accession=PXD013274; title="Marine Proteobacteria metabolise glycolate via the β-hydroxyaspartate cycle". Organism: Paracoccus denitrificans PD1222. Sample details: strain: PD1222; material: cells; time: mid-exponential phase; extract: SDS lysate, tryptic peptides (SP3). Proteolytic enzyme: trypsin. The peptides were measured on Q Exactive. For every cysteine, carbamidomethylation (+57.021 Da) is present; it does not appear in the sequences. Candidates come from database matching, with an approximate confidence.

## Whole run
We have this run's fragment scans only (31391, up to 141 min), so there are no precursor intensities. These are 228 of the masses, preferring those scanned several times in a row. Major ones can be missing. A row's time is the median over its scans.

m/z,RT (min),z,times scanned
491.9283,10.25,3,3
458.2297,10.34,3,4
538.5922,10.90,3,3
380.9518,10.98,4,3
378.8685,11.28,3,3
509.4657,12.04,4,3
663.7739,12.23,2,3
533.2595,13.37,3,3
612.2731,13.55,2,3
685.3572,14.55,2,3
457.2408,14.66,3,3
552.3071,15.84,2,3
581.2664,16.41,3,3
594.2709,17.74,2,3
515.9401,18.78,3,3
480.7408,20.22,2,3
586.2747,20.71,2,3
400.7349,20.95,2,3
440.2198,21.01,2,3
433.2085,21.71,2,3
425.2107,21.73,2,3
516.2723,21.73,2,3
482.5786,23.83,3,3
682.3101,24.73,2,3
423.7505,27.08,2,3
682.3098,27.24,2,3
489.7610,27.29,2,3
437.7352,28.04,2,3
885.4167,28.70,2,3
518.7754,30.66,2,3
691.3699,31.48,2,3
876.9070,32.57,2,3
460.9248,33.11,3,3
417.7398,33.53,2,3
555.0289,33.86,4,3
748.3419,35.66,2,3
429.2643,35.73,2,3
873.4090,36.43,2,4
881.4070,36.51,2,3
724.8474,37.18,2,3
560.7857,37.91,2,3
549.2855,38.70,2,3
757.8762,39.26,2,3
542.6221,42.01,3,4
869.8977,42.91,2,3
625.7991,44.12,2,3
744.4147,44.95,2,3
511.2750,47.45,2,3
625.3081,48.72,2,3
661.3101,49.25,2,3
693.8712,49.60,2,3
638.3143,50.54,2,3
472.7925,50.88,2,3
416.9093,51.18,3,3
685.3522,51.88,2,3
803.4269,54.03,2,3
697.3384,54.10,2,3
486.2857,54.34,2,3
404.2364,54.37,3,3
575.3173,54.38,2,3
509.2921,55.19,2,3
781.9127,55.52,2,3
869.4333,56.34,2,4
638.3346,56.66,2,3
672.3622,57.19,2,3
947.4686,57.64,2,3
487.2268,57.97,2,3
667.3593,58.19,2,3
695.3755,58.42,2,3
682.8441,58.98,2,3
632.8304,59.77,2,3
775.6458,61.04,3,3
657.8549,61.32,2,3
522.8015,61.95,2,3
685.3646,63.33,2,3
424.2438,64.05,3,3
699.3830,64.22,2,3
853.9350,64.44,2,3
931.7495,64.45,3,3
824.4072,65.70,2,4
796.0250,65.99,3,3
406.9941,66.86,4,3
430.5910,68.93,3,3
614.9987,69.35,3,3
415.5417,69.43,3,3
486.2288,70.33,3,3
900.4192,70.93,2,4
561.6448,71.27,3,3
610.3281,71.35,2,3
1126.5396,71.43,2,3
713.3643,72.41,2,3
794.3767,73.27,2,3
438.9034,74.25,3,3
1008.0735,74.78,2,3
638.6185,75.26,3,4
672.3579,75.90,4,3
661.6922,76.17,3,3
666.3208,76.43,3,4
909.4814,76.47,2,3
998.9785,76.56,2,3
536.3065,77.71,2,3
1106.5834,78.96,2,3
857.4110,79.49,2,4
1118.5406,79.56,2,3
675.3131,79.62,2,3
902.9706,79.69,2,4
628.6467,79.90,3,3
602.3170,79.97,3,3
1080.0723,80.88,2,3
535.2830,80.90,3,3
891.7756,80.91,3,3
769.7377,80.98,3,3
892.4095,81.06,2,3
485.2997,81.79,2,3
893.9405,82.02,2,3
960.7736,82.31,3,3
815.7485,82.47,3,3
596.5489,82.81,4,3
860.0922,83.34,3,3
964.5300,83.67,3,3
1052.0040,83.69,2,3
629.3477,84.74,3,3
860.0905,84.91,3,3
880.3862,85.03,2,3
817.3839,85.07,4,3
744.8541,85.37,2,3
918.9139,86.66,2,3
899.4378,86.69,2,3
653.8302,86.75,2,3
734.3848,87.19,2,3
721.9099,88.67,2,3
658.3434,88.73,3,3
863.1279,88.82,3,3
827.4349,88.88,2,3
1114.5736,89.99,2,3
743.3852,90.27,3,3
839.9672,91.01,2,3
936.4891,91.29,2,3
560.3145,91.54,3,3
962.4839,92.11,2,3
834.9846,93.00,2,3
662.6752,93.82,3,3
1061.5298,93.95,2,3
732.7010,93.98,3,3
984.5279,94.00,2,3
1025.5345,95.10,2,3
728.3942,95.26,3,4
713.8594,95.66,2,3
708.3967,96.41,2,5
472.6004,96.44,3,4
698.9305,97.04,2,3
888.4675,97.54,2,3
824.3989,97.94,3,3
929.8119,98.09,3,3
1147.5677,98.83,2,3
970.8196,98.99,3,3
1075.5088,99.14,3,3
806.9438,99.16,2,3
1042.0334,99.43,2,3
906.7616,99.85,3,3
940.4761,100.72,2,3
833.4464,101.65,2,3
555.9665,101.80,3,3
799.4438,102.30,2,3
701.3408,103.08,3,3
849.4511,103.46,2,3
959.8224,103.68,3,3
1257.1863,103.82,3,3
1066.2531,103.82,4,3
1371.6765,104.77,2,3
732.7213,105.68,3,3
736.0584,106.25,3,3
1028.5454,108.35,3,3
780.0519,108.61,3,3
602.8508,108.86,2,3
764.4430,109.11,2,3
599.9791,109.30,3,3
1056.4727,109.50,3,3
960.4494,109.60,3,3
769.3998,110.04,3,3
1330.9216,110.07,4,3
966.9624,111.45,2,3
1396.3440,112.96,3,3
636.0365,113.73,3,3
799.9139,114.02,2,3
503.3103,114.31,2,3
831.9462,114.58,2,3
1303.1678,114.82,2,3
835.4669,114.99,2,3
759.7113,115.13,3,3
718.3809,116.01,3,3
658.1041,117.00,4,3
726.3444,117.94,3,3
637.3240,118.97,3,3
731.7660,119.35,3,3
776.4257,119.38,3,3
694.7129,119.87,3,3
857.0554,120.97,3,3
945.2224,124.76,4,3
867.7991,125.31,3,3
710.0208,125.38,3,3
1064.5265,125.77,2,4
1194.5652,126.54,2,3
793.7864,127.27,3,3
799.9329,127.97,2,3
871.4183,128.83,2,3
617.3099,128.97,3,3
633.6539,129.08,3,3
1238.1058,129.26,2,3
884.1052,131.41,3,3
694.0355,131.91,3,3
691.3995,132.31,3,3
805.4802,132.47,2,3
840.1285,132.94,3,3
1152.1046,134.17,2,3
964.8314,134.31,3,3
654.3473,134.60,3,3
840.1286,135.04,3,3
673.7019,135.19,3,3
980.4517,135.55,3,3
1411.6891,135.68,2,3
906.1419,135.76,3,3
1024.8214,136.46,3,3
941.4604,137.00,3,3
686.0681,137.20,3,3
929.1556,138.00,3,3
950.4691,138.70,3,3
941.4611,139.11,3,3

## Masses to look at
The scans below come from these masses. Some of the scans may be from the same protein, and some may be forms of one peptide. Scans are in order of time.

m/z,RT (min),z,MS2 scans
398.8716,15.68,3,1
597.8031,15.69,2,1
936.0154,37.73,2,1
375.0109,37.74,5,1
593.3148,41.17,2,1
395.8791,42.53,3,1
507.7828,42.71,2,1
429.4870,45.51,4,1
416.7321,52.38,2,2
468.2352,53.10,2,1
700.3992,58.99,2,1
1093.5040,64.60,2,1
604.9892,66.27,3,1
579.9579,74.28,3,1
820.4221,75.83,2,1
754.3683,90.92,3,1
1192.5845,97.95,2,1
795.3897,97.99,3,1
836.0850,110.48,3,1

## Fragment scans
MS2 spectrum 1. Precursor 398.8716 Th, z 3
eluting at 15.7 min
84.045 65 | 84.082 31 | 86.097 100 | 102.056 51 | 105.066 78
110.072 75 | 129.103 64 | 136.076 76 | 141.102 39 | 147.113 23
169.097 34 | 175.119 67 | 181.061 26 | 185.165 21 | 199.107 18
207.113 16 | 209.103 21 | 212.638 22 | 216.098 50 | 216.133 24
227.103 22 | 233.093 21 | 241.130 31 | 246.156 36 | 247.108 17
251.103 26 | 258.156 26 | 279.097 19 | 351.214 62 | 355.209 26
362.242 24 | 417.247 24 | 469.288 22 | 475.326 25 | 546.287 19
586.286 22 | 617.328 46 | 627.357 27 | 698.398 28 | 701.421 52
Peptide: SQYDPELSKK, probability 99%
Protein: Extracellular solute-binding protein, family 5 (Pden_0810, A1B078)
Peak labels:
147.113: y1
362.242: y3
475.326: y4
701.421: y6
351.214: y6^2
216.098: b2
129.103: y1-H2O
84.045: Imm-E-H2O
84.082: Imm-K-NH3
86.097: Imm-L/I
102.056: Imm-E
136.076: Imm-Y

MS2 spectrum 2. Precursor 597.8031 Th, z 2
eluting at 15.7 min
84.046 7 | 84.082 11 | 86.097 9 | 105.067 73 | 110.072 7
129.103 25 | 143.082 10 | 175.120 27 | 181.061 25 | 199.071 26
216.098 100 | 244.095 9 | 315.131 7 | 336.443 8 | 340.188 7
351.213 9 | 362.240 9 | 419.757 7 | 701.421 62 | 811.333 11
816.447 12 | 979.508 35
Same neutral mass as scan 1, at another charge and at about the same time. Recurring here: that scan's b2, y3, y6 and y6^2.
Peptide: SQYDPELSKK, probability 90%
Protein: Extracellular solute-binding protein, family 5 (Pden_0810, A1B078)
Peak labels:
362.240: y3
701.421: y6
351.213: y6^2
816.447: y7
979.508: y8
216.098: b2
129.103: y1-H2O
199.071: b2-NH3
340.188: internal PEL
84.046: Imm-E-H2O
84.082: Imm-K-NH3
86.097: Imm-L/I

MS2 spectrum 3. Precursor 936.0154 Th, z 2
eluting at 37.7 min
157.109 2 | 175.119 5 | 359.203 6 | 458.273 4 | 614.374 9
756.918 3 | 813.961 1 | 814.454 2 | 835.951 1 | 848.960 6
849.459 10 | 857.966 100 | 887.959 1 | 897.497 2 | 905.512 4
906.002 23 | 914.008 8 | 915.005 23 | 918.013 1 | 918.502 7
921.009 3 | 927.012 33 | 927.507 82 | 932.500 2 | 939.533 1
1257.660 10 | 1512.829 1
Peptide: RVGGATYQVPVEVRPSR, probability 90%
Protein: Small ribosomal subunit protein uS7 (rpsG, A1B022)
Peak labels:
175.119: y1
359.203: y3
614.374: y5
939.533: y8
857.966: y16^2
932.500: b9
1257.660: b12
1512.829: b14
756.918: b14^2
848.960: b16^2
157.109: y1-H2O
849.459: y16-NH3^2
927.012: precursor-H2O^2
927.507: precursor-NH3^2

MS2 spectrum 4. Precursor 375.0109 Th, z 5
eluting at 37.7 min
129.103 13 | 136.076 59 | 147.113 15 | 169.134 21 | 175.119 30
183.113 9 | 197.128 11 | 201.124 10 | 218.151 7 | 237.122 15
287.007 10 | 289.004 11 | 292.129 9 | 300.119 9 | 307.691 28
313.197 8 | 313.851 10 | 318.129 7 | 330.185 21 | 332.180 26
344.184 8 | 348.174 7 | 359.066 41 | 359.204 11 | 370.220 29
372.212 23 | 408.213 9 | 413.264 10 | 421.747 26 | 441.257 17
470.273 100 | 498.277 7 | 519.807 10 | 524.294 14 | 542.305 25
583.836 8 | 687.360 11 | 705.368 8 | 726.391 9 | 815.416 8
Peptide: RVGGATYQVPVEVRPSR, probability 99%
Protein: Small ribosomal subunit protein uS7 (rpsG, A1B022)
Peak labels:
175.119: y1
359.204: y3
307.691: y5^2
372.212: y6^2
421.747: y7^2
470.273: y8^2
313.851: y8^3
519.807: y9^2
583.836: y10^2
313.197: b3
370.220: b4
441.257: b5
542.305: b6
705.368: b7
498.277: y4-NH3
726.391: y6-NH3
524.294: b6-H2O
687.360: b7-H2O
344.184: b7-H2O^2
815.416: b8-H2O
408.213: b8-H2O^2
413.264: a5
169.134: internal VP-CO
197.128: internal VP
292.129: internal YQ
136.076: Imm-Y

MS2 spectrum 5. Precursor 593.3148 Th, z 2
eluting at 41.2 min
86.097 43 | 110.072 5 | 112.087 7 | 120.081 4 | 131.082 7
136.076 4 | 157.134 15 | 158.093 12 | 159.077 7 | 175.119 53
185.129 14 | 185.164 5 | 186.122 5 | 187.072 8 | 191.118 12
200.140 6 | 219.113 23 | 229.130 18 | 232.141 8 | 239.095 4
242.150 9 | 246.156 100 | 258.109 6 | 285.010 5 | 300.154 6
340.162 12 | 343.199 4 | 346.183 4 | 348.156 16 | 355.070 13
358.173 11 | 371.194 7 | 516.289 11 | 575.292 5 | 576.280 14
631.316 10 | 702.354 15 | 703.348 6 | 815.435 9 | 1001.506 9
Peptide: LAGELADAVNGR, probability 99%
Protein: Small ribosomal subunit protein uS7 (rpsG, A1B022)
Peak labels:
175.119: y1
232.141: y2
346.183: y3
516.289: y5
631.316: y6
702.354: y7
815.435: y8
1001.506: y10
185.129: b2
242.150: b3
371.194: b4
158.093: y1-NH3
157.134: a2
343.199: a4
159.077: internal GE-CO
187.072: internal GE
258.109: internal AGE
300.154: internal GEL
86.097: Imm-L/I
112.087: Imm-R-NH3

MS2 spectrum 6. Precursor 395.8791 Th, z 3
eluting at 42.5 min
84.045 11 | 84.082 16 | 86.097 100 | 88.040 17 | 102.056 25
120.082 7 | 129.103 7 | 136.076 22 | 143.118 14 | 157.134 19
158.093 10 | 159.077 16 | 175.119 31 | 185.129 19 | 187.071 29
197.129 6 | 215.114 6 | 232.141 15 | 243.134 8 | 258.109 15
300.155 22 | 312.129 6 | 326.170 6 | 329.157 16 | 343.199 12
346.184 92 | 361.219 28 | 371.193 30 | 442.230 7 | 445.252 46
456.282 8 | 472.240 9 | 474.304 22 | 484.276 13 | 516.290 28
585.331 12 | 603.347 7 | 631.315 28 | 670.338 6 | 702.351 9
The same neutral mass as scan 5, at another charge. Recurring here: scan 5's b2, b4, y1, y2, y3, y5, y6 and y7.
Peptide: LAGELADAVNGR, probability 99%
Protein: Small ribosomal subunit protein uS7 (rpsG, A1B022)
Peak labels:
175.119: y1
232.141: y2
346.184: y3
445.252: y4
516.290: y5
631.315: y6
702.351: y7
185.129: b2
371.193: b4
484.276: b5
670.338: b7
158.093: y1-NH3
215.114: y2-NH3
329.157: y3-NH3
157.134: a2
343.199: a4
456.282: a5
159.077: internal GE-CO
187.071: internal GE
243.134: internal EL
258.109: internal AGE
300.155: internal GEL
84.045: Imm-E-H2O
86.097: Imm-L/I
88.040: Imm-D
102.056: Imm-E

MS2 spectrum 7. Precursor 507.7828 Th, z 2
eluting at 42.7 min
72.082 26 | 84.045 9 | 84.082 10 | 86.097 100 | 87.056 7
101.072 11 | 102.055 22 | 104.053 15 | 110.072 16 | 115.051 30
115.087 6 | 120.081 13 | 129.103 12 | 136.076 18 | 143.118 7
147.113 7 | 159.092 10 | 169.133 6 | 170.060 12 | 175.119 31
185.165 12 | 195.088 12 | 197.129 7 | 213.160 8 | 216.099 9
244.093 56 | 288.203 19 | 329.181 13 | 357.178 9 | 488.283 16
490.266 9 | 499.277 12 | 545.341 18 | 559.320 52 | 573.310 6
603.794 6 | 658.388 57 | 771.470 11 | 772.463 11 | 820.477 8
Peptide: GGEIVAAELR, probability 99%
Protein: Extracellular solute-binding protein, family 5 (Pden_0810, A1B078)
Peak labels:
175.119: y1
288.203: y2
488.283: y4
559.320: y5
658.388: y6
771.470: y7
115.051: b2
244.093: b3
357.178: b4
87.056: a2
216.099: a3
329.181: a4
185.165: internal IV-CO
213.160: internal IV
72.082: Imm-V
84.045: Imm-E-H2O
86.097: Imm-L/I
102.055: Imm-E

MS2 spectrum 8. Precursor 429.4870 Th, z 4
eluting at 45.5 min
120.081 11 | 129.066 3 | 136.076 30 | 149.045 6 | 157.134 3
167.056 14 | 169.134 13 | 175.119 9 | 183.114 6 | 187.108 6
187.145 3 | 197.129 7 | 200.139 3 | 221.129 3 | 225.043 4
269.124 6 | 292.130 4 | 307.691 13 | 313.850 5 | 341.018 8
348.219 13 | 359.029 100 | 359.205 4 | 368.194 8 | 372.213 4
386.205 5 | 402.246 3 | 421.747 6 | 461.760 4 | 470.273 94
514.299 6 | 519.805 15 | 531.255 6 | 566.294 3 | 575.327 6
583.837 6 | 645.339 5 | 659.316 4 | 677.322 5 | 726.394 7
Relative to scan 4, this peptide measures about 156.10 Da lighter. The peaks in common include that scan's y3, y5^2, y6^2, y7^2, y8^2, y8^3, y9^2 and y10^2. Shifted by that mass: that scan's b6 to 386.205 (b5 here).
Peptide: VGGATYQVPVEVRPSR, probability 99%
Protein: Small ribosomal subunit protein uS7 (rpsG, A1B022)
Peak labels:
175.119: y1
359.205: y3
307.691: y5^2
372.213: y6^2
421.747: y7^2
470.273: y8^2
313.850: y8^3
519.805: y9^2
583.837: y10^2
386.205: b5
677.322: b7
726.394: y6-NH3
461.760: y8-NH3^2
575.327: y10-NH3^2
368.194: b5-H2O
531.255: b6-H2O
659.316: b7-H2O
129.066: internal GA
169.134: internal VP-CO
197.129: internal VP
292.130: internal YQ
136.076: Imm-Y

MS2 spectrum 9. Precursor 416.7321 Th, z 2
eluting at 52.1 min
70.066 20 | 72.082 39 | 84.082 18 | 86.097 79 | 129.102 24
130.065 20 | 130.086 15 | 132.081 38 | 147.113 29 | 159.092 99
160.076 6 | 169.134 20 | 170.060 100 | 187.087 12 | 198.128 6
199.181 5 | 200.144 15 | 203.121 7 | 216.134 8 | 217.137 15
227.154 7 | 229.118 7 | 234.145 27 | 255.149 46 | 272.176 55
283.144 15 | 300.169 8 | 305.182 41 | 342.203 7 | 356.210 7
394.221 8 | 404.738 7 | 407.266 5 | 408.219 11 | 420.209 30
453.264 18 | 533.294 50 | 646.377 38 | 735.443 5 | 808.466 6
Peptide: WLIDASK, probability 99%
Protein: Small ribosomal subunit protein uS7 (rpsG, A1B022)
Peak labels:
147.113: y1
234.145: y2
305.182: y3
420.209: y4
533.294: y5
646.377: y6
300.169: b2
129.102: y1-H2O
130.086: y1-NH3
216.134: y2-H2O
272.176: a2
408.219: precursor-NH3^2
229.118: internal ID
342.203: internal LID
84.082: Imm-K-NH3
86.097: Imm-L/I
159.092: Imm-W

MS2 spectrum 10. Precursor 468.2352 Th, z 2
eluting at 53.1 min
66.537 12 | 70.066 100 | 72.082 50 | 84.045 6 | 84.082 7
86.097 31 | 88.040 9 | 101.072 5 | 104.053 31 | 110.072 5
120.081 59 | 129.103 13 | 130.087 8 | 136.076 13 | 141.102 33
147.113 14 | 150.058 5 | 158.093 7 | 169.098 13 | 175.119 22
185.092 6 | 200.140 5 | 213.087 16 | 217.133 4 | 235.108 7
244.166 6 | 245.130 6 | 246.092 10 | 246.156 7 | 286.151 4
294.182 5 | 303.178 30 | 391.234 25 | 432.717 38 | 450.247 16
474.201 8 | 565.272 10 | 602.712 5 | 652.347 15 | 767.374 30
Peptide: APDGGFPFK, probability 99%
Protein: Extracellular solute-binding protein, family 5 (Pden_0810, A1B078)
Peak labels:
147.113: y1
294.182: y2
391.234: y3
652.347: y6
767.374: y7
432.717: y8^2
169.098: b2
129.103: y1-H2O
130.087: y1-NH3
141.102: a2
185.092: internal PD-CO
213.087: internal PD
217.133: internal FP-CO
245.130: internal FP
474.201: internal PDGGF
70.066: Imm-P
84.082: Imm-K-NH3
88.040: Imm-D
120.081: Imm-F

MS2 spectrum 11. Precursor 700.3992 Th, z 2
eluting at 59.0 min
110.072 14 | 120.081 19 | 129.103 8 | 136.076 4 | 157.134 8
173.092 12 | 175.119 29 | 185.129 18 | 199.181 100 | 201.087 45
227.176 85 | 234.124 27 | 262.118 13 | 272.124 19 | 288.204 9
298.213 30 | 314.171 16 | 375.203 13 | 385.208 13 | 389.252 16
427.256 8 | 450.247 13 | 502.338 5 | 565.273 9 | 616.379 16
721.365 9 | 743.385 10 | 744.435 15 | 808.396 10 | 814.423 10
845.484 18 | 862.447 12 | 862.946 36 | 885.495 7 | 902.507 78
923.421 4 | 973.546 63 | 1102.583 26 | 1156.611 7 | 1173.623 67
Peptide: LLAEAGTQNLTLR, probability 99%
Protein: Extracellular solute-binding protein, family 5 (Pden_0810, A1B078)
Peak labels:
175.119: y1
288.204: y2
389.252: y3
502.338: y4
616.379: y5
744.435: y6
845.484: y7
902.507: y8
973.546: y9
1102.583: y10
1173.623: y11
227.176: b2
298.213: b3
427.256: b4
199.181: a2
157.134: internal LA-CO
173.092: internal AE-CO
185.129: internal LA
201.087: internal AE
272.124: internal AEA
314.171: internal LAE
385.208: internal LAEA

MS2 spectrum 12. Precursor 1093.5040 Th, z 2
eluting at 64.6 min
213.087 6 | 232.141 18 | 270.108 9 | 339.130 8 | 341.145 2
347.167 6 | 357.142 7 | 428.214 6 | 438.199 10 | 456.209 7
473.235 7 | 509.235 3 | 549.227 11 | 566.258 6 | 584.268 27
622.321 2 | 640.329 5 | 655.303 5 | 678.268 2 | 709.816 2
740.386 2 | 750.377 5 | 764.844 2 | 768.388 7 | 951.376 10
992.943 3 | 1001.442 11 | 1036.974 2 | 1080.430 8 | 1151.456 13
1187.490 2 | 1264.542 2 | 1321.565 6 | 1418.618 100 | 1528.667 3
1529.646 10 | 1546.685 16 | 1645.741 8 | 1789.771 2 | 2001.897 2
Peptide: IAPDGSVQPGLAESWESDDGR, probability 99%
Protein: Extracellular solute-binding protein, family 5 (Pden_0810, A1B078)
Peak labels:
232.141: y2
347.167: y3
549.227: y5
678.268: y6
951.376: y8
1080.430: y9
1151.456: y10
1264.542: y11
1321.565: y12
1418.618: y13
709.816: y13^2
1546.685: y14
1645.741: y15
2001.897: y19
1001.442: y19^2
1036.974: y20^2
640.329: b7
768.388: b8
1528.667: y14-H2O
1529.646: y14-NH3
764.844: y14-H2O^2
622.321: b7-H2O
750.377: b8-H2O
213.087: internal PD
270.108: internal PDG
341.145: internal APDG
357.142: internal PDGS
456.209: internal PDGSV
584.268: internal PDGSVQ

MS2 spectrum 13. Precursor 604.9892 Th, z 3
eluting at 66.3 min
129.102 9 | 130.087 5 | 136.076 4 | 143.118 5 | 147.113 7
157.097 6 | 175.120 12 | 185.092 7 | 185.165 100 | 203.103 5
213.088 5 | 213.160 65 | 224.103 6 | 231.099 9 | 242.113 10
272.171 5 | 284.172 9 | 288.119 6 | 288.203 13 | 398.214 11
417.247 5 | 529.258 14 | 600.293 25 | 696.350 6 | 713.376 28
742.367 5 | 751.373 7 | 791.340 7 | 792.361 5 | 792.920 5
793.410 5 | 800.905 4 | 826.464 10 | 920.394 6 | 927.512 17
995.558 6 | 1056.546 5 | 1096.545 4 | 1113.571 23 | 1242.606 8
Peptide: VLVGTTEGETILAMNHK, probability 99%
Protein: Extracellular solute-binding protein, family 5 (Pden_0810, A1B078)
Peak labels:
147.113: y1
284.172: y2
398.214: y3
529.258: y4
600.293: y5
713.376: y6
826.464: y7
927.512: y8
1056.546: y9
1113.571: y10
1242.606: y11
751.373: y14^2
800.905: y15^2
213.160: b2
129.102: y1-H2O
130.087: y1-NH3
696.350: y6-NH3
1096.545: y10-NH3
742.367: y14-H2O^2
185.165: a2
157.097: internal VG
185.092: internal TT-H2O
203.103: internal TT
213.088: internal TE-H2O
231.099: internal TE
288.119: internal TEG

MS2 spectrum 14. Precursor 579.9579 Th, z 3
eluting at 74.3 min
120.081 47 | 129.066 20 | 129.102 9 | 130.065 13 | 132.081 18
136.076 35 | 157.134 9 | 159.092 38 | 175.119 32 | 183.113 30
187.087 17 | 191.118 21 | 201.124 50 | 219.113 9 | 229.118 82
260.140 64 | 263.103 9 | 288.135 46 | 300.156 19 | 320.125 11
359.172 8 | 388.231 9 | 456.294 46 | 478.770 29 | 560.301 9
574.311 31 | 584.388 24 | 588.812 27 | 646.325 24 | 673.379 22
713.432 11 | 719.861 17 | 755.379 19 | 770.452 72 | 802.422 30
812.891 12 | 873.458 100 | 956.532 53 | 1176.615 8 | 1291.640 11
Peptide: LDAFDGYWGEKPALR, probability 99%
Protein: Extracellular solute-binding protein, family 5 (Pden_0810, A1B078)
Peak labels:
175.119: y1
456.294: y4
584.388: y5
713.432: y6
770.452: y7
956.532: y8
478.770: y8^2
560.301: y9^2
1176.615: y10
588.812: y10^2
1291.640: y11
646.325: y11^2
719.861: y12^2
755.379: y13^2
812.891: y14^2
229.118: b2
300.156: b3
201.124: a2
191.118: internal AF-CO
219.113: internal AF
263.103: internal FD
320.125: internal FDG
120.081: Imm-F
136.076: Imm-Y
159.092: Imm-W
Looks chimeric with: TWAEVWAAAR (2+, m/z 580.80): b2 288.135, b3 359.172, y4 388.231, y5 574.311, y6 673.379, y7 802.422, y8 873.458

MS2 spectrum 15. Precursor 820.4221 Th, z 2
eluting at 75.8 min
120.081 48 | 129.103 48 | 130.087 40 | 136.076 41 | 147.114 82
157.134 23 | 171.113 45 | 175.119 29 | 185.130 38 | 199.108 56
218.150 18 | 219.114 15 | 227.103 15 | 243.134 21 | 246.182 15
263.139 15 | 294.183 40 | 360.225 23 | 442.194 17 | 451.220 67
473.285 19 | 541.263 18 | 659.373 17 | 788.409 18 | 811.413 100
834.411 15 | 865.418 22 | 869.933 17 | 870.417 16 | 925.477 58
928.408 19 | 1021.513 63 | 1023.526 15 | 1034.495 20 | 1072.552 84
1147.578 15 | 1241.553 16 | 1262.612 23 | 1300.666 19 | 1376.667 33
Peptide: EPIEVFHEALDNVK, probability 99%
Protein: Small ribosomal subunit protein uS7 (rpsG, A1B022)
Peak labels:
147.114: y1
246.182: y2
360.225: y3
659.373: y6
788.409: y7
925.477: y8
1072.552: y9
1300.666: y11
227.103: b2
129.103: y1-H2O
130.087: y1-NH3
451.220: b4-H2O
834.411: b7-H2O
1034.495: b9-H2O
1147.578: b10-H2O
1262.612: b11-H2O
1376.667: b12-H2O
199.108: a2
811.413: precursor-H2O^2
157.134: internal AL-CO
185.130: internal AL
243.134: internal IE
120.081: Imm-F

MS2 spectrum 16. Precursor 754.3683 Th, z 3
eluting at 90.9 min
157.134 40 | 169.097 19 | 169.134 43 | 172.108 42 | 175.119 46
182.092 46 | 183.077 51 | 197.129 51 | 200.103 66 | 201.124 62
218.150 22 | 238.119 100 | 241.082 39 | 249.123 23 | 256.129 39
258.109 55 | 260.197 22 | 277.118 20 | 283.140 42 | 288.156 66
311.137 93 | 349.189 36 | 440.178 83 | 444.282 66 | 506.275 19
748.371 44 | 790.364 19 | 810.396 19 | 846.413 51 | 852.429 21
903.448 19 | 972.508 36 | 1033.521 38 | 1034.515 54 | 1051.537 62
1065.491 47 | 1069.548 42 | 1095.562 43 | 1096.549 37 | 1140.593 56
Peptide: QAQEILADDHANAFLFQMAK, probability 90%
Protein: Extracellular solute-binding protein, family 5 (Pden_0810, A1B078)
Peak labels:
218.150: y2
349.189: y3
1069.548: y9
1140.593: y10
846.413: y15^2
200.103: b2
201.124: y2-NH3
182.092: b2-H2O
183.077: b2-NH3
311.137: b3-NH3
440.178: b4-NH3
810.396: b15-H2O^2
172.108: a2
748.371: precursor-H2O^3
258.109: internal QE

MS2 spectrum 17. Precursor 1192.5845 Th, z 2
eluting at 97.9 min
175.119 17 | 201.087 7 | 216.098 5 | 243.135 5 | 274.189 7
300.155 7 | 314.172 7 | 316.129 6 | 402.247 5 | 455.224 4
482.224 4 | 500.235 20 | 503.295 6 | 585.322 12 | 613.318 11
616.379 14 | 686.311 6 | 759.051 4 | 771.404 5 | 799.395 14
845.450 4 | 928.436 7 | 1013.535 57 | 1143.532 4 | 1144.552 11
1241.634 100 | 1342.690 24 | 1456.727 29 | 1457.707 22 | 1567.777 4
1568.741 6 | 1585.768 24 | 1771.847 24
Peptide: AEIEGLWENTPMPANDLTQVR, probability 99%
Protein: Extracellular solute-binding protein, family 5 (Pden_0810, A1B078)
Peak labels:
175.119: y1
274.189: y2
402.247: y3
503.295: y4
616.379: y5
845.450: y7
1013.535: y9
1241.634: y11
1342.690: y12
1456.727: y13
1585.768: y14
1771.847: y15
201.087: b2
314.172: b3
500.235: b5
613.318: b6
799.395: b7
928.436: b8
1143.532: b10
1568.741: y14-NH3
482.224: b5-H2O
585.322: a6
771.404: a7
216.098: internal NT
243.135: internal EI
300.155: internal IEG
316.129: internal WE

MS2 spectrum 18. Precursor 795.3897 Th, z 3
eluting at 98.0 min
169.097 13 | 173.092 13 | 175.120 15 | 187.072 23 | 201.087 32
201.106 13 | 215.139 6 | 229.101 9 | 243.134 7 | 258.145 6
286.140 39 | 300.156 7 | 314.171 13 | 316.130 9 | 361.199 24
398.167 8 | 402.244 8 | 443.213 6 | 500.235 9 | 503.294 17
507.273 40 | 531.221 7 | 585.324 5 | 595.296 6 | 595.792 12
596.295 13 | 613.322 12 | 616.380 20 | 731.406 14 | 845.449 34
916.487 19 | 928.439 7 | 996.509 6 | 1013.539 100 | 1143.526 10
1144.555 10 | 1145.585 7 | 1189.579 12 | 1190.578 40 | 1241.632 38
Same neutral mass as scan 17, at another charge and at about the same time. The peaks in common include that scan's b10, y1, y3, y4, y5, y7, y9 and y11.
Peptide: AEIEGLWENTPMPANDLTQVR, probability 99%
Protein: Extracellular solute-binding protein, family 5 (Pden_0810, A1B078)
Peak labels:
175.120: y1
402.244: y3
503.294: y4
616.380: y5
731.406: y6
845.449: y7
916.487: y8
1013.539: y9
507.273: y9^2
1241.632: y11
201.087: b2
314.171: b3
443.213: b4
500.235: b5
613.322: b6
928.439: b8
1143.526: b10
996.509: y9-NH3
173.092: a2
585.324: a6
169.097: internal PA
187.072: internal EG
201.106: internal PM-CO
215.139: internal LT
229.101: internal PM
243.134: internal EI
300.156: internal IEG
316.130: internal WE
398.167: internal PAND
531.221: internal WENT

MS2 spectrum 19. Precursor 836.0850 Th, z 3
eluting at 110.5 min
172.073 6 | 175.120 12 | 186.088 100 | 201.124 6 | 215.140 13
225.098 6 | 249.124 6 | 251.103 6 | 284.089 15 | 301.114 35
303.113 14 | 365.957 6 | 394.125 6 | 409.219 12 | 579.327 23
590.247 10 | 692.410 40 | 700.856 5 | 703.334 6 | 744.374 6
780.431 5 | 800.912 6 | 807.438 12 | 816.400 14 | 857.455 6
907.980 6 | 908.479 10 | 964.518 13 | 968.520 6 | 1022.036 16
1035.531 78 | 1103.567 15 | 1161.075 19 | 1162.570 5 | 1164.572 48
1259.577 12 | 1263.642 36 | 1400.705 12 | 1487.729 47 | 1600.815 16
Peptide: NADYDLTIISHVEPMDIGIYAR, probability 99%
Protein: Extracellular solute-binding protein, family 5 (Pden_0810, A1B078)
Peak labels:
175.120: y1
409.219: y3
579.327: y5
692.410: y6
807.438: y7
1035.531: y9
1164.572: y10
1263.642: y11
1400.705: y12
700.856: y12^2
1487.729: y13
744.374: y13^2
1600.815: y14
800.912: y14^2
857.455: y15^2
907.980: y16^2
964.518: y17^2
1022.036: y18^2
1103.567: y19^2
1161.075: y20^2
186.088: b2
301.114: b3
284.089: b3-NH3
201.124: internal IS
215.140: internal LT
225.098: internal SH
394.125: internal DYD
908.479: y16^2 isotope

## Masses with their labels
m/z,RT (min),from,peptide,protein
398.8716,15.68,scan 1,SQYDPELSKK,"Extracellular solute-binding protein, family 5 (A1B078)"
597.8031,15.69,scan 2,SQYDPELSKK,"Extracellular solute-binding protein, family 5 (A1B078)"
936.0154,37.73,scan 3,RVGGATYQVPVEVRPSR,rpsG
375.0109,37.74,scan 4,RVGGATYQVPVEVRPSR,rpsG
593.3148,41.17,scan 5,LAGELADAVNGR,rpsG
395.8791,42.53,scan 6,LAGELADAVNGR,rpsG
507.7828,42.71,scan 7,GGEIVAAELR,"Extracellular solute-binding protein, family 5 (A1B078)"
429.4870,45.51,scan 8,VGGATYQVPVEVRPSR,rpsG
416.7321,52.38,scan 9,WLIDASK,rpsG
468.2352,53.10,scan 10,APDGGFPFK,"Extracellular solute-binding protein, family 5 (A1B078)"
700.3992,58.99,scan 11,LLAEAGTQNLTLR,"Extracellular solute-binding protein, family 5 (A1B078)"
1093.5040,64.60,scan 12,IAPDGSVQPGLAESWESDDGR,"Extracellular solute-binding protein, family 5 (A1B078)"
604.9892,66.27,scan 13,VLVGTTEGETILAMNHK,"Extracellular solute-binding protein, family 5 (A1B078)"
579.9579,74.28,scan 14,LDAFDGYWGEKPALR,"Extracellular solute-binding protein, family 5 (A1B078)"
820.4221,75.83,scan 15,EPIEVFHEALDNVK,rpsG
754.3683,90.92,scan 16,QAQEILADDHANAFLFQMAK,"Extracellular solute-binding protein, family 5 (A1B078)"
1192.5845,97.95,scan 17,AEIEGLWENTPMPANDLTQVR,"Extracellular solute-binding protein, family 5 (A1B078)"
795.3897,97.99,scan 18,AEIEGLWENTPMPANDLTQVR,"Extracellular solute-binding protein, family 5 (A1B078)"
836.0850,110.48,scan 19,NADYDLTIISHVEPMDIGIYAR,"Extracellular solute-binding protein, family 5 (A1B078)"

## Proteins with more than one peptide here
- Scans 1, 2, 7, 10, 11, 12, 13, 14, 16, 17, 18 and 19: 10 peptides of Extracellular solute-binding protein, family 5 (Pden_0810, A1B078). These scans cover residues 62-82, 145-153, 193-207, 252-268, 320-342, 354-363, 386-407, 441-460 and 466-486 of its 489 residues.
- Scans 3, 4, 5, 6, 8, 9 and 15: 5 peptides of Small ribosomal subunit protein uS7 (rpsG, A1B022). These scans cover residues 57-70, 79-95, 103-109 and 120-131 of its 156 residues.